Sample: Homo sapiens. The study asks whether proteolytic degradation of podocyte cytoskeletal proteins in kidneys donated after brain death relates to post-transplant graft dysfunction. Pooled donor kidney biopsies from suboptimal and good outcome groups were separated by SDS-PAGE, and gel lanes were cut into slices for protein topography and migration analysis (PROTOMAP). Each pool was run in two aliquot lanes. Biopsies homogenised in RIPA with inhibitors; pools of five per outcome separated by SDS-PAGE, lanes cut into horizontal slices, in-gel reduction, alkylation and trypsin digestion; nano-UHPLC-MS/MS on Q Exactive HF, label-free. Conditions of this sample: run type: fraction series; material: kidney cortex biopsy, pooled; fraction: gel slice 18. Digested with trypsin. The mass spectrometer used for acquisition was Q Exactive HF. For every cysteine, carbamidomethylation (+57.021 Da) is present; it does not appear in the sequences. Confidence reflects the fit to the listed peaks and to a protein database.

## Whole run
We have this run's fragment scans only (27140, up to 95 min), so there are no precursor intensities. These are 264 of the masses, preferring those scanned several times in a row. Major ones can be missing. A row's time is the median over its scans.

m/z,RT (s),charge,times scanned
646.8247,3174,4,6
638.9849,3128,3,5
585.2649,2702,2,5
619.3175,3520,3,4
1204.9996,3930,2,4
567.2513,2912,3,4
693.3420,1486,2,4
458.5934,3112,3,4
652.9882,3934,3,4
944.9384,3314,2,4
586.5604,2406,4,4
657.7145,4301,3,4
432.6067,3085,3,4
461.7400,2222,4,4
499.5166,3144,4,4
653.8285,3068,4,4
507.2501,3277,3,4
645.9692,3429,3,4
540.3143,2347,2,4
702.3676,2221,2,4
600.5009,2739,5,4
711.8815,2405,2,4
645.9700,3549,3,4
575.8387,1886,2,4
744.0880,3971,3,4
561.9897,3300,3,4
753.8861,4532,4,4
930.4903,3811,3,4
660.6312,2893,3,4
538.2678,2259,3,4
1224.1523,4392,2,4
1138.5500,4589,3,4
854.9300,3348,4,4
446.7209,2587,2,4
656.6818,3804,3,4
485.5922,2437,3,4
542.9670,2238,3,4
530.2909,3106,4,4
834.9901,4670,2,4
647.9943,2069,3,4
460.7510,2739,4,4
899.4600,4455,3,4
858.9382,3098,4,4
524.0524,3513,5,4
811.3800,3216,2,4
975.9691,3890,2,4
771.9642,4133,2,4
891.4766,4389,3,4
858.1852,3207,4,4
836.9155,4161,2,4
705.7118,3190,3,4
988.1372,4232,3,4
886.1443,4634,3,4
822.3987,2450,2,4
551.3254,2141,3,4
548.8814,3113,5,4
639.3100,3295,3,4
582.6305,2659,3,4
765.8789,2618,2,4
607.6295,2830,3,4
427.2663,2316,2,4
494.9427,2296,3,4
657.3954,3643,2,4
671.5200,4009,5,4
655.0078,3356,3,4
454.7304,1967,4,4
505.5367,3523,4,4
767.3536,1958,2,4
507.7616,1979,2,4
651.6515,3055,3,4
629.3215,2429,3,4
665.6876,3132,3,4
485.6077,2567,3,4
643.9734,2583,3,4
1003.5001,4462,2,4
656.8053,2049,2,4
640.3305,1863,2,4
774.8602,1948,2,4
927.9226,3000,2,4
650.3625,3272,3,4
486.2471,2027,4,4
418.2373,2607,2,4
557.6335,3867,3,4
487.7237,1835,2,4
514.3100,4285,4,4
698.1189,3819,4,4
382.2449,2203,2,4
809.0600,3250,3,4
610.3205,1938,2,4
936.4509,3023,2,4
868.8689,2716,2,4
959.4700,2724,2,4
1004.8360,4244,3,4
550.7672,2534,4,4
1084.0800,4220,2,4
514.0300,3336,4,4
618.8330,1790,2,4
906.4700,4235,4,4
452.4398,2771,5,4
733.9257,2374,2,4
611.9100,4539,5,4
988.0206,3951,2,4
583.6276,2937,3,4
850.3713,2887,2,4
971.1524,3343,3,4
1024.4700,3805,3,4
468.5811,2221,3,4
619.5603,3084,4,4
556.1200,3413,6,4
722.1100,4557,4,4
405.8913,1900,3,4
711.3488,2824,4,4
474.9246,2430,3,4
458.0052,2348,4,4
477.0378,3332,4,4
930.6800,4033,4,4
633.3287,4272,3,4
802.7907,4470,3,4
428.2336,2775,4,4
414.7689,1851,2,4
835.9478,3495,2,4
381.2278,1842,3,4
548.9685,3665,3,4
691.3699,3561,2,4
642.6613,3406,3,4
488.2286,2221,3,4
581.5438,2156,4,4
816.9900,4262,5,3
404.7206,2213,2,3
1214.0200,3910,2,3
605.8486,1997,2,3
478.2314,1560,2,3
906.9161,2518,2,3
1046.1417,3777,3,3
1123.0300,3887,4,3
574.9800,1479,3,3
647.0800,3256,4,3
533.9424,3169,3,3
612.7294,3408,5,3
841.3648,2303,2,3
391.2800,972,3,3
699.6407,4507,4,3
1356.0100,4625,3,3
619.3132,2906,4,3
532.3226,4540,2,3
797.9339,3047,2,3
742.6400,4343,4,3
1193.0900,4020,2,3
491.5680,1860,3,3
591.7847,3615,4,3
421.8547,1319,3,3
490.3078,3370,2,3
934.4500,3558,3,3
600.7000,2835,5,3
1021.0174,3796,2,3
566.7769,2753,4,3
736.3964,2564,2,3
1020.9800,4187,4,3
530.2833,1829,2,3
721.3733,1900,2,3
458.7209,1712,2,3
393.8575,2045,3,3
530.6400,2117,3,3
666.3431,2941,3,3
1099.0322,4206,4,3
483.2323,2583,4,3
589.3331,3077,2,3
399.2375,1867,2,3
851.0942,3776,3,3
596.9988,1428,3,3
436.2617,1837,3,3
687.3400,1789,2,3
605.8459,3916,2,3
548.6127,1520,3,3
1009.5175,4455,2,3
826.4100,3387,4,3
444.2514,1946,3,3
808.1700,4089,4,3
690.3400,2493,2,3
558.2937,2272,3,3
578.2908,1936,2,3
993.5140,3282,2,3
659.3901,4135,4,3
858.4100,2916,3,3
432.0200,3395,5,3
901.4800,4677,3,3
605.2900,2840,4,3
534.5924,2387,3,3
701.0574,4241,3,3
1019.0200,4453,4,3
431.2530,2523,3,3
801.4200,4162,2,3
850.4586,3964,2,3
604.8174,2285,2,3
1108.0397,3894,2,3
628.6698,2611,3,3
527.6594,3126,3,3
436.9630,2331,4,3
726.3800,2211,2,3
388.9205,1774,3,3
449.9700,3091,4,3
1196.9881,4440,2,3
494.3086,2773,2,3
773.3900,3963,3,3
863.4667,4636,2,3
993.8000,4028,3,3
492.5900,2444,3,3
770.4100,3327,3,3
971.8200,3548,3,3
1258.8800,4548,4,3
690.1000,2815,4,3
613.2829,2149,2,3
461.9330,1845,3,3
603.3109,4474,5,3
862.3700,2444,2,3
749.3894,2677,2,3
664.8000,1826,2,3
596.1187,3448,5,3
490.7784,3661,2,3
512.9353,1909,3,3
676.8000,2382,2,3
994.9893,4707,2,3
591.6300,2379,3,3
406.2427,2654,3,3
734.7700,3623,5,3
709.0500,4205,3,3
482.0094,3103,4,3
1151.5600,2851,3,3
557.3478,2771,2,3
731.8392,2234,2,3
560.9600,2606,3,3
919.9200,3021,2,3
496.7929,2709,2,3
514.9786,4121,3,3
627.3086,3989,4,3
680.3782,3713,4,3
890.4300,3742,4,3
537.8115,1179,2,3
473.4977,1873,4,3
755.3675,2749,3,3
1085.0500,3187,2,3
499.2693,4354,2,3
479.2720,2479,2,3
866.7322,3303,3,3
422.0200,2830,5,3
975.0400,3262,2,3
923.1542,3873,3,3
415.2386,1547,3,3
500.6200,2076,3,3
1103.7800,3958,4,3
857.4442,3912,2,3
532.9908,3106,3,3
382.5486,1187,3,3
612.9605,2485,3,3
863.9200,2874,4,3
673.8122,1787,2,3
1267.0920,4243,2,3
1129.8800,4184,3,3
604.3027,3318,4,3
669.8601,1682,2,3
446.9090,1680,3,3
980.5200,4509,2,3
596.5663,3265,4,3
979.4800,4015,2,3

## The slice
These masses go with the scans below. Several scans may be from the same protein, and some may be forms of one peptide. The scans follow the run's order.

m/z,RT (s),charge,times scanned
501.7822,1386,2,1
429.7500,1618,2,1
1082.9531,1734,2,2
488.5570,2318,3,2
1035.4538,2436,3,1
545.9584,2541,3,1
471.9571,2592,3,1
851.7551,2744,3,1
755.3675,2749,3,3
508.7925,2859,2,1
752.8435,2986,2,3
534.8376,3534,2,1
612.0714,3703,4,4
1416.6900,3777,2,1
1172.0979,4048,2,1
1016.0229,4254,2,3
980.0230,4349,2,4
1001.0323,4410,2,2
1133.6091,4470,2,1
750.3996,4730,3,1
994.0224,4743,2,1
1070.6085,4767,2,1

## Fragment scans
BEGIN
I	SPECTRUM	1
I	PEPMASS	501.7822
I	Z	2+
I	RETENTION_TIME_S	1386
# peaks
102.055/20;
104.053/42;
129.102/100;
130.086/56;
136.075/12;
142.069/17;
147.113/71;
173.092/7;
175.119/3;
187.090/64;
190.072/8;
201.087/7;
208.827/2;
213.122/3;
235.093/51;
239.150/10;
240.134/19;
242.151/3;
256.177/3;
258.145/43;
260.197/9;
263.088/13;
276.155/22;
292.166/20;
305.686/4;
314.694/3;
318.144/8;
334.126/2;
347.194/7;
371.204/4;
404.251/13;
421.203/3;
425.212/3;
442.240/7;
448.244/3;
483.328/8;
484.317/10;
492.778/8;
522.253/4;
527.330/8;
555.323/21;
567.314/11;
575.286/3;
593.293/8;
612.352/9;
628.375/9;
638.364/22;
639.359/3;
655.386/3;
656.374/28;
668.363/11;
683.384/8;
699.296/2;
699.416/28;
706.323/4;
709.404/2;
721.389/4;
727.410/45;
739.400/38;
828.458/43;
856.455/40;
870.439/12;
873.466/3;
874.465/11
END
Explained peaks:
* 129.10 = y1-18
* 147.11 = y1
* 130.09 = y1-17
* 727.41 = b7
* 258.15 = y2-18
* 828.46 = a8
* 856.46 = b8
* 699.42 = a7
* 656.37 = b6
* 276.16 = y2
* 638.36 = b6-18
* 555.32 = b5
* 102.06 = imm. E
* 239.15 = b2-17
* 628.38 = a6
* 527.33 = a5
* 492.78 = precursor-18^2+
* 347.19 = y3
* 442.24 = b4
* 371.20 = b3
* 425.21 = b4-17
* 448.24 = y4
* 256.18 = b2
* 709.40 = b7-18
Putative IDs:
- VRDALTAEK: high
Another precursor seems to contribute: MMATYKEK (2+, m/z 501.24): b2 263.09, b3 334.13, y3 404.25, y4 567.31, y5 668.36, y6 739.40, y7 870.44

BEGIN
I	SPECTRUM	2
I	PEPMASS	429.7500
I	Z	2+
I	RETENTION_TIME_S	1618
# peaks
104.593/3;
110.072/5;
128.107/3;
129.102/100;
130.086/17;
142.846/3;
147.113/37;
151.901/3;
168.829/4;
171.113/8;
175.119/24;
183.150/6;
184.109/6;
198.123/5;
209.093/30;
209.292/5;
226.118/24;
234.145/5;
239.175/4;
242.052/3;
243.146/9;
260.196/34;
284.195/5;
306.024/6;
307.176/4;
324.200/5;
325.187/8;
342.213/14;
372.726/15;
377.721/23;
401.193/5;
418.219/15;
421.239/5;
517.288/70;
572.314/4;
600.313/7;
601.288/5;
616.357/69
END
Explained peaks:
* 517.29 = y4
* 616.36 = y5
* 226.12 = b2-17
* 175.12 = y1
* 418.22 = y3
* 372.73 = y6^2+
* 342.21 = b3
* 243.15 = b2
* 325.19 = b3-17
* 324.20 = b3-18
* 421.24 = precursor-17^2+
* 401.19 = y3-17
Putative IDs:
- NKVVGWR: high

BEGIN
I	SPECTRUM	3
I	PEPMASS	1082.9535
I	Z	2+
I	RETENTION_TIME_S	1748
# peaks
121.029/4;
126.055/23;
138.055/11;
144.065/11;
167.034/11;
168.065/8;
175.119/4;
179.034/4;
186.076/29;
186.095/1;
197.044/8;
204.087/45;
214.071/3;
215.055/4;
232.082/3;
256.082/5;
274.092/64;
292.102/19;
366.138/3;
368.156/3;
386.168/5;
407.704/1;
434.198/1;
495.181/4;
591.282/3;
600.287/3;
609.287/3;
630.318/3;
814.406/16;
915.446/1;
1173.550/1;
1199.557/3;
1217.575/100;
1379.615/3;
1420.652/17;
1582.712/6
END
Explained peaks:
* 1217.58 = Y0
* 274.09 = NeuAc-H2O
* 204.09 = HexNAc
* 186.08 = HexNAc-H2O
* 292.10 = NeuAc
* 1420.65 = Y1
* 814.41 = y8
* 144.07 = HexNAc fragment
* 138.06 = HexNAc fragment
* 168.07 = HexNAc-2H2O
* 386.17 = b5-18
* 175.12 = y1
* 366.14 = HexHexNAc
* 609.29 = Y0^2+
* 630.32 = y6
* 915.45 = y9
* 434.20 = y4
* 407.70 = y8^2+
Putative IDs:
- GSGTTPSPVSGDR with O-linked sugar of composition HexNAc1Hex1NeuAc2 (+947.323 Da); the site is not settled: fairly high

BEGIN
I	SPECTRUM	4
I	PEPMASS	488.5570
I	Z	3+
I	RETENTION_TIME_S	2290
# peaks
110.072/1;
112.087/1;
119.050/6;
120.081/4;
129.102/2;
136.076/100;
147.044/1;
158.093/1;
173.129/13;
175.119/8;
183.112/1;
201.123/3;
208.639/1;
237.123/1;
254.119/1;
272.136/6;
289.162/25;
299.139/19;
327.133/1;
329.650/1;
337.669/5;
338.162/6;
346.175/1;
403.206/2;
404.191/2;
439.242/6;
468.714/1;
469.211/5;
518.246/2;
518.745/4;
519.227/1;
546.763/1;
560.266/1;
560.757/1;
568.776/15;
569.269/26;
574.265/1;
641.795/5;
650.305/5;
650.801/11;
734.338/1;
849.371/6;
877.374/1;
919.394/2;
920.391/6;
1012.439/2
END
Explained peaks:
* 136.08 = imm. Y
* 569.27 = y9^2+
* 289.16 = y2
* 299.14 = a2
* 173.13 = TV-28 internal
* 650.80 = y10^2+
* 175.12 = y1
* 338.16 = y5^2+
* 920.39 = y7-17
* 272.14 = y2-17
* 641.80 = y10-18^2+
* 469.21 = y7^2+
* 120.08 = imm. F
* 518.75 = y8^2+
* 201.12 = TV internal
* 404.19 = y3
* 560.27 = y9-18^2+
* 560.76 = y9-17^2+
* 158.09 = y1-17
* 327.13 = b2
* 112.09 = imm. R-17
* 329.65 = y5-17^2+
* 183.11 = TV-18 internal
Putative IDs:
- YYTVFDRDN(deam)NR: fairly high

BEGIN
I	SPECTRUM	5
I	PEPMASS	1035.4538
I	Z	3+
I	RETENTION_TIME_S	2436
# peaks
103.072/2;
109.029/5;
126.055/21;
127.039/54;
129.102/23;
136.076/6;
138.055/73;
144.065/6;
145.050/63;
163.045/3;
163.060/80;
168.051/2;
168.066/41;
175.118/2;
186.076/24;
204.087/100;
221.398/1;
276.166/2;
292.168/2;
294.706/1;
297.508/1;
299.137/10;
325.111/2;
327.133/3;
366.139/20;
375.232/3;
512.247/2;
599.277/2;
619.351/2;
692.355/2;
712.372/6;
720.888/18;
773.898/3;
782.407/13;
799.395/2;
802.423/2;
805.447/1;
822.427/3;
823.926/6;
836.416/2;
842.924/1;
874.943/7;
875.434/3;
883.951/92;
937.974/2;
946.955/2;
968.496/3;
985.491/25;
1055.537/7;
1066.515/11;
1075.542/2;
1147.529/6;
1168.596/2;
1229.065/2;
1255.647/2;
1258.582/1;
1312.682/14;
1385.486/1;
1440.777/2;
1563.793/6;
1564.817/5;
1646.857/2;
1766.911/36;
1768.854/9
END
Explained peaks:
* 204.09 = HexNAc
* 883.95 = Y1^2+
* 138.06 = HexNAc fragment
* 168.07 = HexNAc-2H2O
* 1766.91 = Y1
* 985.49 = Y2^2+
* 186.08 = HexNAc-H2O
* 366.14 = HexHexNAc
* 782.41 = Y0^2+
* 1066.52 = Y3^2+
* 299.14 = a2
* 1563.79 = Y0
* 136.08 = imm. Y
* 1147.53 = Y4^2+
* 144.07 = HexNAc fragment
* 712.37 = b6
* 327.13 = b2
* 375.23 = y3
* 276.17 = y2
* 599.28 = b5
* 175.12 = y1
* 692.36 = y12-17^2+
* 512.25 = b4
* 799.40 = b7
* 619.35 = y11^2+
* 1075.54 = b9
Putative IDs:
- YYKGSLSYLN(HexNAc2Hex7)VTR: fairly high

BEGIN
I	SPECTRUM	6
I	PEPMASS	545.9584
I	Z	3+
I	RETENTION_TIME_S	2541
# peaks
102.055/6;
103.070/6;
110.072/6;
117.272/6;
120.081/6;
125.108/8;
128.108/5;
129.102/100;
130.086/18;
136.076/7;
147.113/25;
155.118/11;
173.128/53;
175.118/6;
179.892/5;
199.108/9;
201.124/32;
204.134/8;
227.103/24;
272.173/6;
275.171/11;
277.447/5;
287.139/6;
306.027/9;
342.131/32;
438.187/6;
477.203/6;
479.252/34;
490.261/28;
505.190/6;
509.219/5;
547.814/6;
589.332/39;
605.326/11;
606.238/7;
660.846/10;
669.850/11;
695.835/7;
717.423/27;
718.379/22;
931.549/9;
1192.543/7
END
Explained peaks:
* 129.10 = y1-18
* 173.13 = a2
* 589.33 = y6
* 479.25 = y13^3+
* 201.12 = b2
* 342.13 = PED internal
* 490.26 = y5
* 717.42 = y7
* 147.11 = y1
* 227.10 = PE internal
* 718.38 = y13^2+
* 130.09 = y1-17
* 605.33 = y11^2+
* 275.17 = y3
* 669.85 = y12^2+
* 660.85 = y12-18^2+
* 199.11 = PE-28 internal
* 931.55 = y9
* 204.13 = y2
* 136.08 = imm. Y
* 606.24 = PEDYT internal
* 505.19 = PEDY internal
* 547.81 = y10^2+
* 102.06 = imm. E
Putative IDs:
- LSPEDYTLKVSQAGK: high

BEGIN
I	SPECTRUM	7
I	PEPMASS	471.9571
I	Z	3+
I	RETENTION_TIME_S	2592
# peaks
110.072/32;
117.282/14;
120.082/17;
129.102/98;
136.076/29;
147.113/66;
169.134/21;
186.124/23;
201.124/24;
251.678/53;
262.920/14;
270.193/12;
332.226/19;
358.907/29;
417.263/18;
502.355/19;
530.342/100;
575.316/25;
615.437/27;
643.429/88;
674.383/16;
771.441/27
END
Explained peaks:
* 530.34 = b4
* 129.10 = y1-18
* 643.43 = b5
* 147.11 = y1
* 771.44 = y7
* 615.44 = a5
* 575.32 = y5
* 186.12 = GK internal
* 332.23 = y3
* 417.26 = b3
* 120.08 = imm. F
* 674.38 = y6
* 270.19 = b2
Putative IDs:
- LRFILPVNEGKK: high

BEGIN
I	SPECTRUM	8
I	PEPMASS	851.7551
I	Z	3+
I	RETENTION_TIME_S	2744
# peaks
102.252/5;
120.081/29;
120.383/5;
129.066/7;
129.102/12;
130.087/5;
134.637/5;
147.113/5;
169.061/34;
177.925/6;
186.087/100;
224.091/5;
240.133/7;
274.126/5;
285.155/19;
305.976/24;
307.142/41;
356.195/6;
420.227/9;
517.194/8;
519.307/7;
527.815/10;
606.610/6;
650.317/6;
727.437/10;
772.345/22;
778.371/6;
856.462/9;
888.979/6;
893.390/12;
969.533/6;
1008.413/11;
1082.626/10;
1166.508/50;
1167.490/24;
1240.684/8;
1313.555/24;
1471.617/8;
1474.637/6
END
Explained peaks:
* 186.09 = b2
* 1166.51 = y10
* 307.14 = y2
* 169.06 = b2-17
* 120.08 = imm. F
* 1313.56 = y11
* 285.16 = b3
* 893.39 = y7
* 129.10 = y1-18
* 1008.41 = y8
* 1082.63 = b10
* 856.46 = b8
* 420.23 = y3
* 1240.68 = b12
* 1471.62 = y13
* 969.53 = b9
* 650.32 = y5
* 356.20 = b4
* 778.37 = y6
* 130.09 = y1-17
* 147.11 = y1
Putative IDs:
- GQVAKKEDLISAFGTDDQTEICK: high

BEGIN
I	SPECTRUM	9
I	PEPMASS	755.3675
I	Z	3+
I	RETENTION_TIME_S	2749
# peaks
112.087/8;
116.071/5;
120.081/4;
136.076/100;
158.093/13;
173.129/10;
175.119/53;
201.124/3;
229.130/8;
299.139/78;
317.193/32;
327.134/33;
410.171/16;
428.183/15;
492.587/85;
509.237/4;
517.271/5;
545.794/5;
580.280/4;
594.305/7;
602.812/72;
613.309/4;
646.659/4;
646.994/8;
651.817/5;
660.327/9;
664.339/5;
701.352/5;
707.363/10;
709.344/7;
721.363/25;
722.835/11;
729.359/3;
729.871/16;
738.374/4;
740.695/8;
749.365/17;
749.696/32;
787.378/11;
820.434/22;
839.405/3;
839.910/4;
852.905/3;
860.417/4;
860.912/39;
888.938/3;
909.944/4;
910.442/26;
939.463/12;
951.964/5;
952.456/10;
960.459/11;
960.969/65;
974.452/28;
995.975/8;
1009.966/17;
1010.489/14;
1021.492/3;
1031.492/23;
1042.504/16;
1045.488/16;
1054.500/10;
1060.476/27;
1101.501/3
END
Relative to scan 4, the neutral mass is about 800.43 Da heavier. Recurring here: that scan's b2 and y1. Shifted by that mass, divided by the ion's charge: that scan's y5^2+ to 738.37 (y13^2+ here).
Explained peaks:
* 136.08 = imm. Y
* 299.14 = a2
* 602.81 = y11^2+
* 960.97 = y17-17^2+
* 175.12 = y1
* 860.91 = y15-17^2+
* 327.13 = b2
* 317.19 = y3
* 749.70 = precursor-17^3+
* 974.45 = b16^2+
* 1060.48 = b8
* 910.44 = y16-17^2+
* 721.36 = y7
* 820.43 = y8
* 1009.97 = b17^2+
* 749.37 = precursor-18^3+
* 1042.50 = y18-17^2+
* 410.17 = b3-18
* 729.87 = y13-17^2+
* 1045.49 = b18^2+
* 428.18 = b3
* 158.09 = y1-17
* 787.38 = y14-17^2+
* 722.84 = b11^2+
* 173.13 = TV-28 internal
* 660.33 = y12^2+
* 646.99 = y17^3+ isotope
* 112.09 = imm. R-17
* 229.13 = y2-17
* 594.31 = y11-17^2+
* 545.79 = y10^2+
* 651.82 = y12-17^2+
* 517.27 = y5
* 664.34 = y6
* 646.66 = y17^3+
* 738.37 = y13^2+
* 860.42 = y15-18^2+
* 120.08 = imm. F
* 509.24 = b4-18
* 201.12 = TV internal
Putative IDs:
- YYTVFDRDNNRVGFAEAAR: high

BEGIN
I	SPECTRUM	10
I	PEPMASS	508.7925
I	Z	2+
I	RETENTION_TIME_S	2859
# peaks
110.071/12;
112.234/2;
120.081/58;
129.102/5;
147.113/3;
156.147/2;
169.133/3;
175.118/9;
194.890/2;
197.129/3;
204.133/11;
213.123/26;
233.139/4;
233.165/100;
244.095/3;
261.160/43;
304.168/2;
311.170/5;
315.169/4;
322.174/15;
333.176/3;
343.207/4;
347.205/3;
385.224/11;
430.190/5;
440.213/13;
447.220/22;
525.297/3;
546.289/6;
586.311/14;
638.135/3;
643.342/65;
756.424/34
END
Explained peaks:
* 233.17 = a2
* 643.34 = y6
* 120.08 = imm. F
* 261.16 = b2
* 756.42 = y7
* 447.22 = y4
* 322.17 = y6^2+
* 440.21 = PVNE internal
* 204.13 = y2
* 546.29 = y5
* 430.19 = y4-17
* 129.10 = y1-18
* 311.17 = PVN internal
* 315.17 = y3-18
* 197.13 = PV internal
* 169.13 = PV-28 internal
* 333.18 = y3
* 147.11 = y1
* 244.10 = NE internal
Putative IDs:
- FILPVNEGK: high

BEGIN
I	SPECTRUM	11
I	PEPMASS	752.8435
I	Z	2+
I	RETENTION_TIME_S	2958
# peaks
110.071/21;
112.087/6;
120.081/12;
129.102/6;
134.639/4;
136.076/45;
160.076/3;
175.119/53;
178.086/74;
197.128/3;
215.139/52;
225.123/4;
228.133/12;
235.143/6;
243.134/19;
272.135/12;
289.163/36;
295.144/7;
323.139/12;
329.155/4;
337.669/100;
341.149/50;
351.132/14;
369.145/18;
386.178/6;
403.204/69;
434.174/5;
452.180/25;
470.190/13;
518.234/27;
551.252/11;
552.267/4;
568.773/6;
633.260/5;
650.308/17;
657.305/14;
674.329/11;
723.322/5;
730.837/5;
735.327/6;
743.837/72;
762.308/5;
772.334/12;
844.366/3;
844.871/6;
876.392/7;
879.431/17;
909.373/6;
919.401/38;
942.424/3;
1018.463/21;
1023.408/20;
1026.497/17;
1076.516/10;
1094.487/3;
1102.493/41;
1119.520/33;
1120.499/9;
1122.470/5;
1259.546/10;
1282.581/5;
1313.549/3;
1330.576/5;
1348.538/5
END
Explained peaks:
* 337.67 = y5^2+
* 178.09 = a1
* 743.84 = precursor-18^2+
* 403.20 = y3
* 175.12 = y1
* 341.15 = a2
* 136.08 = imm. Y
* 1102.49 = b8
* 919.40 = y7-17
* 289.16 = y2
* 1119.52 = y9-17
* 518.23 = y4
* 452.18 = b3-18
* 1018.46 = y8-17
* 369.15 = b2
* 650.31 = y10^2+
* 351.13 = b2-18
* 657.31 = y5-17
* 470.19 = b3
* 120.08 = imm. F
* 272.14 = y2-17
* 772.33 = y6-17
* 551.25 = b4-18
* 674.33 = y5
* 386.18 = y3-17
* 112.09 = imm. R-17
* 568.77 = y9^2+
* 1282.58 = y10-17
* 1330.58 = b10
* 329.16 = y5-17^2+
* 1313.55 = b10-17
Putative IDs:
- (ac)-YYTVFDRDNNR: fairly high

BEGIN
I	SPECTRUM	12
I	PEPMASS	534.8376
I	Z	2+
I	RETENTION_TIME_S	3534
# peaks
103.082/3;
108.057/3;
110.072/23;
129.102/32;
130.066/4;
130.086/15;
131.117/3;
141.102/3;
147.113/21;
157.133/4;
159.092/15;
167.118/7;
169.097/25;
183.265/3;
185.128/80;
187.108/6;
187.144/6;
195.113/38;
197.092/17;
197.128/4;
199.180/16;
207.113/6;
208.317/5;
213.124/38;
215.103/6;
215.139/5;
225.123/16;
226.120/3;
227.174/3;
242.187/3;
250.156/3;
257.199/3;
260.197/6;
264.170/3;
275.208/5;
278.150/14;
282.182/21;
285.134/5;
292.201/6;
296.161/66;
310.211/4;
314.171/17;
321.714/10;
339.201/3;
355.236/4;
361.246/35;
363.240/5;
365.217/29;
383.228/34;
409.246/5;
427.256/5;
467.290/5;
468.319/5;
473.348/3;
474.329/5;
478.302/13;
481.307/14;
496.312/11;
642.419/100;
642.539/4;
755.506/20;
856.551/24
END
Explained peaks:
* 642.42 = y6
* 185.13 = a2
* 296.16 = b3-18
* 213.12 = b2
* 195.11 = b2-18
* 361.25 = y3
* 383.23 = TLPA internal
* 129.10 = y1-18
* 169.10 = PA internal
* 856.55 = y8
* 147.11 = y1
* 282.18 = LPA internal
* 755.51 = y7
* 314.17 = b3
* 130.09 = y1-17
* 496.31 = PAITL internal
* 321.71 = y6^2+
* 260.20 = y2
* 187.14 = TL-28 internal
* 427.26 = b4
* 215.14 = TL internal
* 474.33 = y4
* 409.25 = b4-18
* 197.13 = TL-18 internal
* 141.10 = PA-28 internal
* 242.19 = y2-18
Putative IDs:
- (+26)-VSTLPAITLK: fairly high

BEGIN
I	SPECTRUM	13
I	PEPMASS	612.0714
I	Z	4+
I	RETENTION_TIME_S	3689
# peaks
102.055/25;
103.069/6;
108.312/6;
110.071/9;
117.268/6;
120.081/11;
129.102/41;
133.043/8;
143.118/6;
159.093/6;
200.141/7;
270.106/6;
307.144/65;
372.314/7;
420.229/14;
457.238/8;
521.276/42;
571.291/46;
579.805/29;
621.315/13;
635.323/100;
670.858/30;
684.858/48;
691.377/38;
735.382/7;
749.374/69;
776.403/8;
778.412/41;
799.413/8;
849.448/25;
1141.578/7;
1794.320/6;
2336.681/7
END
Explained peaks:
* 635.32 = b10^2+
* 749.37 = b12^2+
* 307.14 = y2
* 684.86 = b11^2+
* 571.29 = b9^2+
* 521.28 = y4
* 129.10 = y1-18
* 778.41 = y7
* 691.38 = y6
* 579.81 = y11-18^2+
* 849.45 = y8
* 102.06 = imm. E
* 420.23 = y3
* 110.07 = imm. H
* 776.40 = b6
* 457.24 = b7^2+
* 133.04 = imm. C(cam)
* 1141.58 = b9
* 200.14 = b2
* 159.09 = imm. W
Putative IDs:
- KAYWQVHLDQVEVASGLTLCK: high

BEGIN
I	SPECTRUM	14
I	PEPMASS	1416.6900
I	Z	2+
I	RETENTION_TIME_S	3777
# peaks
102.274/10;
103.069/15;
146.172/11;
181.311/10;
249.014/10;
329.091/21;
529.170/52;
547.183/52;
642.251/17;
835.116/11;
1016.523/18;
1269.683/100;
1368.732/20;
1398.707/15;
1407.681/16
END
Explained peaks:
* 1269.68 = y11
* 529.17 = b5-18
* 547.18 = b5
* 329.09 = b3-18
* 1368.73 = y12
* 1016.52 = y8
* 642.25 = b6-18
* 1407.68 = precursor-18^2+
Putative IDs:
- EGCEAIVDTGTSLMVGPVDEVRELQK: low

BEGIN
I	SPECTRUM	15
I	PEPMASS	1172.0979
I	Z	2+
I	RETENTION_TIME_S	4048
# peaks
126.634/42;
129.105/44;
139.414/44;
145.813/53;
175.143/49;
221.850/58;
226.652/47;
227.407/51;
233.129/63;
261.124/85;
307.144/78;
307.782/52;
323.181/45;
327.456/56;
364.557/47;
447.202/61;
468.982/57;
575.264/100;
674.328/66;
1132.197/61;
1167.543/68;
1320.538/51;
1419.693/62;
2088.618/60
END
Explained peaks:
* 575.26 = b4
* 261.12 = b2
* 307.14 = y2
* 1167.54 = b9
* 674.33 = b5
* 233.13 = a2
* 1419.69 = y13
* 447.20 = b3
Putative IDs:
- (+26)-AYWQVHLDQVEVASGLTLCK: low

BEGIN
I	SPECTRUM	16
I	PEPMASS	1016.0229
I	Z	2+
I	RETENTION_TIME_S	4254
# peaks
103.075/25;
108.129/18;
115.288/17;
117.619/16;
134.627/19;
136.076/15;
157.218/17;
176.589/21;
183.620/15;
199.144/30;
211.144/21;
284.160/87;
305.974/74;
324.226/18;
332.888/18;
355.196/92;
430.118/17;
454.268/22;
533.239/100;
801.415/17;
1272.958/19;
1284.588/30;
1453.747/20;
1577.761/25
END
Explained peaks:
* 533.24 = y4
* 355.20 = b4
* 284.16 = b3
* 199.14 = a2
* 1577.76 = y13
* 454.27 = b5
* 211.14 = PL internal
* 324.23 = PLI internal
* 136.08 = imm. Y
Putative IDs:
- (ac)-AIGAVPLIQGEYMIPCEK: low

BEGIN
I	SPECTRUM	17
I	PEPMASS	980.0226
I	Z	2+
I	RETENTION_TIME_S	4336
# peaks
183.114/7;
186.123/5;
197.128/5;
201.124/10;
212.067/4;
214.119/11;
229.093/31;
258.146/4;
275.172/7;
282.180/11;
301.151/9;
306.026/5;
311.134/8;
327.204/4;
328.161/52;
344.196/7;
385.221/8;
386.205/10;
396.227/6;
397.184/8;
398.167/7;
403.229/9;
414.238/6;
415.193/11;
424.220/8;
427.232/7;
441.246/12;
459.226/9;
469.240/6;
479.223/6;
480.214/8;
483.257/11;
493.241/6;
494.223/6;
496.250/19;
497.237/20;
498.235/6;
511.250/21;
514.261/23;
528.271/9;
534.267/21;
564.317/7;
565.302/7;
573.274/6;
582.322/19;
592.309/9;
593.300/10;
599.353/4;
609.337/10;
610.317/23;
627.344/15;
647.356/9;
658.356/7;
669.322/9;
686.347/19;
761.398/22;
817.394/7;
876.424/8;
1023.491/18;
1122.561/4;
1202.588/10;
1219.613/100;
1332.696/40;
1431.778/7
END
Explained peaks:
* 1219.61 = y10
* 328.16 = VNN internal
* 1332.70 = y11
* 229.09 = NN internal
* 610.32 = y10^2+
* 761.40 = y6
* 511.25 = b5-17
* 534.27 = y4
* 686.35 = PVFDNL internal
* 1023.49 = y8
* 627.34 = b6
* 441.25 = NNVL internal
* 282.18 = b3-18
* 415.19 = SVNN internal
* 214.12 = VN internal
* 386.21 = y3-17
* 201.12 = b2
* 1202.59 = y10-17
* 609.34 = b6-18
* 403.23 = y3
* 528.27 = b5
* 301.15 = SVN internal
* 459.23 = PVFD internal
* 647.36 = y5
* 385.22 = y3-18
* 876.42 = y7
* 183.11 = b2-18
* 275.17 = y2
* 344.20 = PVF internal
* 427.23 = VNNV internal
* 1431.78 = y12
* 396.23 = b4-18
* 414.24 = b4
* 186.12 = VN-28 internal
* 197.13 = PV internal
* 1122.56 = y9
* 327.20 = NVL internal
* 258.15 = y2-17
* 599.35 = a6
Putative IDs:
- ISVNNVLPVFDNLMQQK: high

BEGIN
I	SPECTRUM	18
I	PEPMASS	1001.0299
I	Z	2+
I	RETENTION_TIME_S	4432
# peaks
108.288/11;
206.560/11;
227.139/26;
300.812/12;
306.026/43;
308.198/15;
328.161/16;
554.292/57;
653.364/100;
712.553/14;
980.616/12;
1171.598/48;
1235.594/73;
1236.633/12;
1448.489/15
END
Explained peaks:
* 653.36 = b6
* 1235.59 = y10
* 554.29 = b5
* 227.14 = b2
* 328.16 = VNN internal
* 308.20 = b3-18
Putative IDs:
- (+26)-ISVNNVLPVFDNLM(ox)QQK: low

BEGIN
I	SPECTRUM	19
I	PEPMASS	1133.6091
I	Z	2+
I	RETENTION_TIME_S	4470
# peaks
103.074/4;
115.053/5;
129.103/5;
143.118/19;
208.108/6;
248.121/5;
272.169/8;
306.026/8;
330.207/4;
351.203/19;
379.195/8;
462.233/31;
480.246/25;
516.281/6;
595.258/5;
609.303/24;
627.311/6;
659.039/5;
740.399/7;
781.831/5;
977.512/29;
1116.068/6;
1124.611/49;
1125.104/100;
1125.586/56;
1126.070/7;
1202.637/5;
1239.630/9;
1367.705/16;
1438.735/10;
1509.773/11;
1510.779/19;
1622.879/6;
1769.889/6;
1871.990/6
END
Explained peaks:
* 462.23 = AKFD internal
* 977.51 = y9
* 480.25 = b5-17
* 1510.78 = y14 isotope
* 1367.71 = y12
* 1509.77 = y14
* 1438.74 = y13
* 272.17 = y2
* 379.20 = b4-17
* 740.40 = b7-17
* 1622.88 = y15
* 627.31 = b6-17
* 208.11 = b2-18
* 516.28 = PGITF internal
Putative IDs:
- QPGITFIAAKFDGILGMAYPR: fairly high

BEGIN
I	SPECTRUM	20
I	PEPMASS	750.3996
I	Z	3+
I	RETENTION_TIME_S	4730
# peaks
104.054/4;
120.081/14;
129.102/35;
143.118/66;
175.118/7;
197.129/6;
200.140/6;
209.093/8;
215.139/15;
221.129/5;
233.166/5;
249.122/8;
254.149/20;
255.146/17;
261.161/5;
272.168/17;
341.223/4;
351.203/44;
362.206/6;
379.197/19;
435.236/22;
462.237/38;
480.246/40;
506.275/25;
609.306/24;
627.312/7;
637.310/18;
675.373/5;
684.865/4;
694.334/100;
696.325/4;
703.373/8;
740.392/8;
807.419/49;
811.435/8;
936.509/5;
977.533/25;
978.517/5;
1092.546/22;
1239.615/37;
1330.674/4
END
Explained peaks:
* 694.33 = y6
* 807.42 = y7
* 351.20 = a4
* 480.25 = b5
* 462.24 = b5-18
* 1239.62 = y11
* 977.53 = y9
* 506.28 = y4
* 609.31 = b6-18
* 1092.55 = y10
* 435.24 = y3
* 379.20 = b4
* 637.31 = y5
* 272.17 = y2
* 255.15 = y2-17
* 215.14 = IT internal
* 120.08 = imm. F
* 740.39 = b7
* 811.44 = b8
* 249.12 = TF internal
* 209.09 = b2
* 175.12 = y1
* 627.31 = b6
* 362.21 = ITF internal
* 197.13 = IT-18 internal
* 200.14 = AK internal
* 233.17 = FI-28 internal
* 221.13 = TF-28 internal
* 261.16 = FI internal
* 104.05 = imm. M
Putative IDs:
- (pyro)-QPGITFIAAKFDGILGMAYPR: high

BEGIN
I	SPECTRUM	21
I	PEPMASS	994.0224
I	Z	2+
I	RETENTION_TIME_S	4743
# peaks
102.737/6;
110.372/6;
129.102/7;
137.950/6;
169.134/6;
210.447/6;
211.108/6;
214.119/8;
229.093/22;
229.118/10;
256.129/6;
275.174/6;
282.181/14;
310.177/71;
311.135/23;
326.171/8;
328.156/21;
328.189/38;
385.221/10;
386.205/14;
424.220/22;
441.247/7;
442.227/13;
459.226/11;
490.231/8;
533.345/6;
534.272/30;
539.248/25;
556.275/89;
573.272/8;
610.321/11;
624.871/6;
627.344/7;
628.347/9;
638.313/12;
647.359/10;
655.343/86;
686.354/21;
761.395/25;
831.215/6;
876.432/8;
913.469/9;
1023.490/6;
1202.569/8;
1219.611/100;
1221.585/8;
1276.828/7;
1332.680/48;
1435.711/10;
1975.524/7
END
Against scan 17, this peptide measures about 28.00 Da heavier. Shared peaks include that scan's y4, y5, y6, y7, y8, y10, y10^2+ and y11. Moved by the same mass: scan 17's b2 to 229.12, b4 to 442.23, b5 to 556.28, b6 to 655.34.
Explained peaks:
* 1219.61 = y10
* 556.28 = b5
* 655.34 = b6
* 310.18 = b3-18
* 1332.68 = y11
* 328.19 = b3
* 534.27 = y4
* 539.25 = b5-17
* 761.40 = y6
* 229.09 = NN internal
* 424.22 = b4-18
* 686.35 = PVFDNL internal
* 386.21 = y3-17
* 442.23 = b4
* 638.31 = b6-17
* 459.23 = PVFD internal
* 610.32 = y10^2+
* 385.22 = y3-18
* 647.36 = y5
* 229.12 = b2
* 214.12 = VN internal
* 876.43 = y7
* 490.23 = FDNL internal
* 573.27 = PVFDN internal
* 1202.57 = y10-17
* 441.25 = NNVL internal
* 129.10 = y1-18
* 627.34 = a6
* 211.11 = b2-18
* 1023.49 = y8
* 275.17 = y2
Putative IDs:
- (fo)-ISVNNVLPVFDNLMQQK: low
- IS(fo)VNNVLPVFDNLMQQK: very low

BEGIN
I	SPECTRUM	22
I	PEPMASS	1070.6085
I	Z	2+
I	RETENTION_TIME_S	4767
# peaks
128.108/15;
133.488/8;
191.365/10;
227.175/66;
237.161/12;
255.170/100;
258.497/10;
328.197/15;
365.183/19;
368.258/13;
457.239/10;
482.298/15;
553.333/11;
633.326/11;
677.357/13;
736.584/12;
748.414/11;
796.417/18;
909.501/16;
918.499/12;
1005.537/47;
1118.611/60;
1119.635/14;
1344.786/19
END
Explained peaks:
* 255.17 = b2
* 227.18 = a2
* 1118.61 = y11
* 1005.54 = y10
* 365.18 = y3
* 1344.79 = y13
* 796.42 = b9
* 909.50 = b10
* 482.30 = b5
* 128.11 = a1
* 677.36 = y6
* 368.26 = b3
* 918.50 = y9
* 237.16 = b2-18
* 748.41 = y7
* 553.33 = b6
Putative IDs:
- (ac)-LVIGGAGGELIISAVAQAIMSK: fairly high

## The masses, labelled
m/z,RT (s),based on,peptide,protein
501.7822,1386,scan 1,VRDALTAEK,CACYBP
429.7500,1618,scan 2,NKVVGWR,SBDS
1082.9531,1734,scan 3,GSGTTPSPVSGDR with O-linked sugar of composition HexNAc1Hex1NeuAc2 (+947.323 Da) (unlocalised),GGT5
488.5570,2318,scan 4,YYTVFDRDN(deam)NR,CTSD
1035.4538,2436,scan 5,YYKGSLSYLN(HexNAc2Hex7)VTR,CTSD
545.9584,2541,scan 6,LSPEDYTLKVSQAGK,CTSD
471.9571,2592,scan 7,LRFILPVNEGKK,SBDS
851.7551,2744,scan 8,GQVAKKEDLISAFGTDDQTEICK,SBDS
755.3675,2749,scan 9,YYTVFDRDNNRVGFAEAAR,CTSD
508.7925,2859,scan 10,FILPVNEGK,SBDS
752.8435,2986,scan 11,(ac)-YYTVFDRDNNR,CTSD
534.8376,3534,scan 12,(+26)-VSTLPAITLK,CTSD
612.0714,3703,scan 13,KAYWQVHLDQVEVASGLTLCK,CTSD
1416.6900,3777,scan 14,EGCEAIVDTGTSLMVGPVDEVRELQK (uncertain),"CTSD, if the peptide is right"
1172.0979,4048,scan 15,(+26)-AYWQVHLDQVEVASGLTLCK (only a guess),"CTSD, if the peptide is right"
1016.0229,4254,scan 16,(ac)-AIGAVPLIQGEYMIPCEK (only a guess),"CTSD, if the peptide is right"
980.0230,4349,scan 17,ISVNNVLPVFDNLMQQK,CTSD
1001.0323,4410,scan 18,(+26)-ISVNNVLPVFDNLM(ox)QQK (only a guess),"CTSD, if the peptide is right"
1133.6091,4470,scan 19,QPGITFIAAKFDGILGMAYPR,CTSD
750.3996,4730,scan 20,(pyro)-QPGITFIAAKFDGILGMAYPR,CTSD
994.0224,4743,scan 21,(fo)-ISVNNVLPVFDNLMQQK (site uncertain),CTSD
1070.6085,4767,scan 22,(ac)-LVIGGAGGELIISAVAQAIMSK,GGT5

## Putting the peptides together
- Scans 2, 7, 8 and 10: 4 peptides of Ribosome maturation protein SBDS (SBDS, Q9Y3A5). These scans cover residues 34-40, 63-85 and 174-185 of its 250 residues.
- Scans 3 and 22: 2 peptides of Glutathione hydrolase 5 proenzyme (GGT5, P36269). These scans cover residues 438-450 and 485-506 of its 586 residues.
- Scans 4, 5, 6, 9, 11, 12, 13, 17, 19, 20 and 21: 8 peptides of Cathepsin D (CTSD, P07339). These scans cover residues 185-222, 254-287, 332-341, 349-363 and 393-411 of its 412 residues. Scans 14, 15, 16 and 18 may belong here too.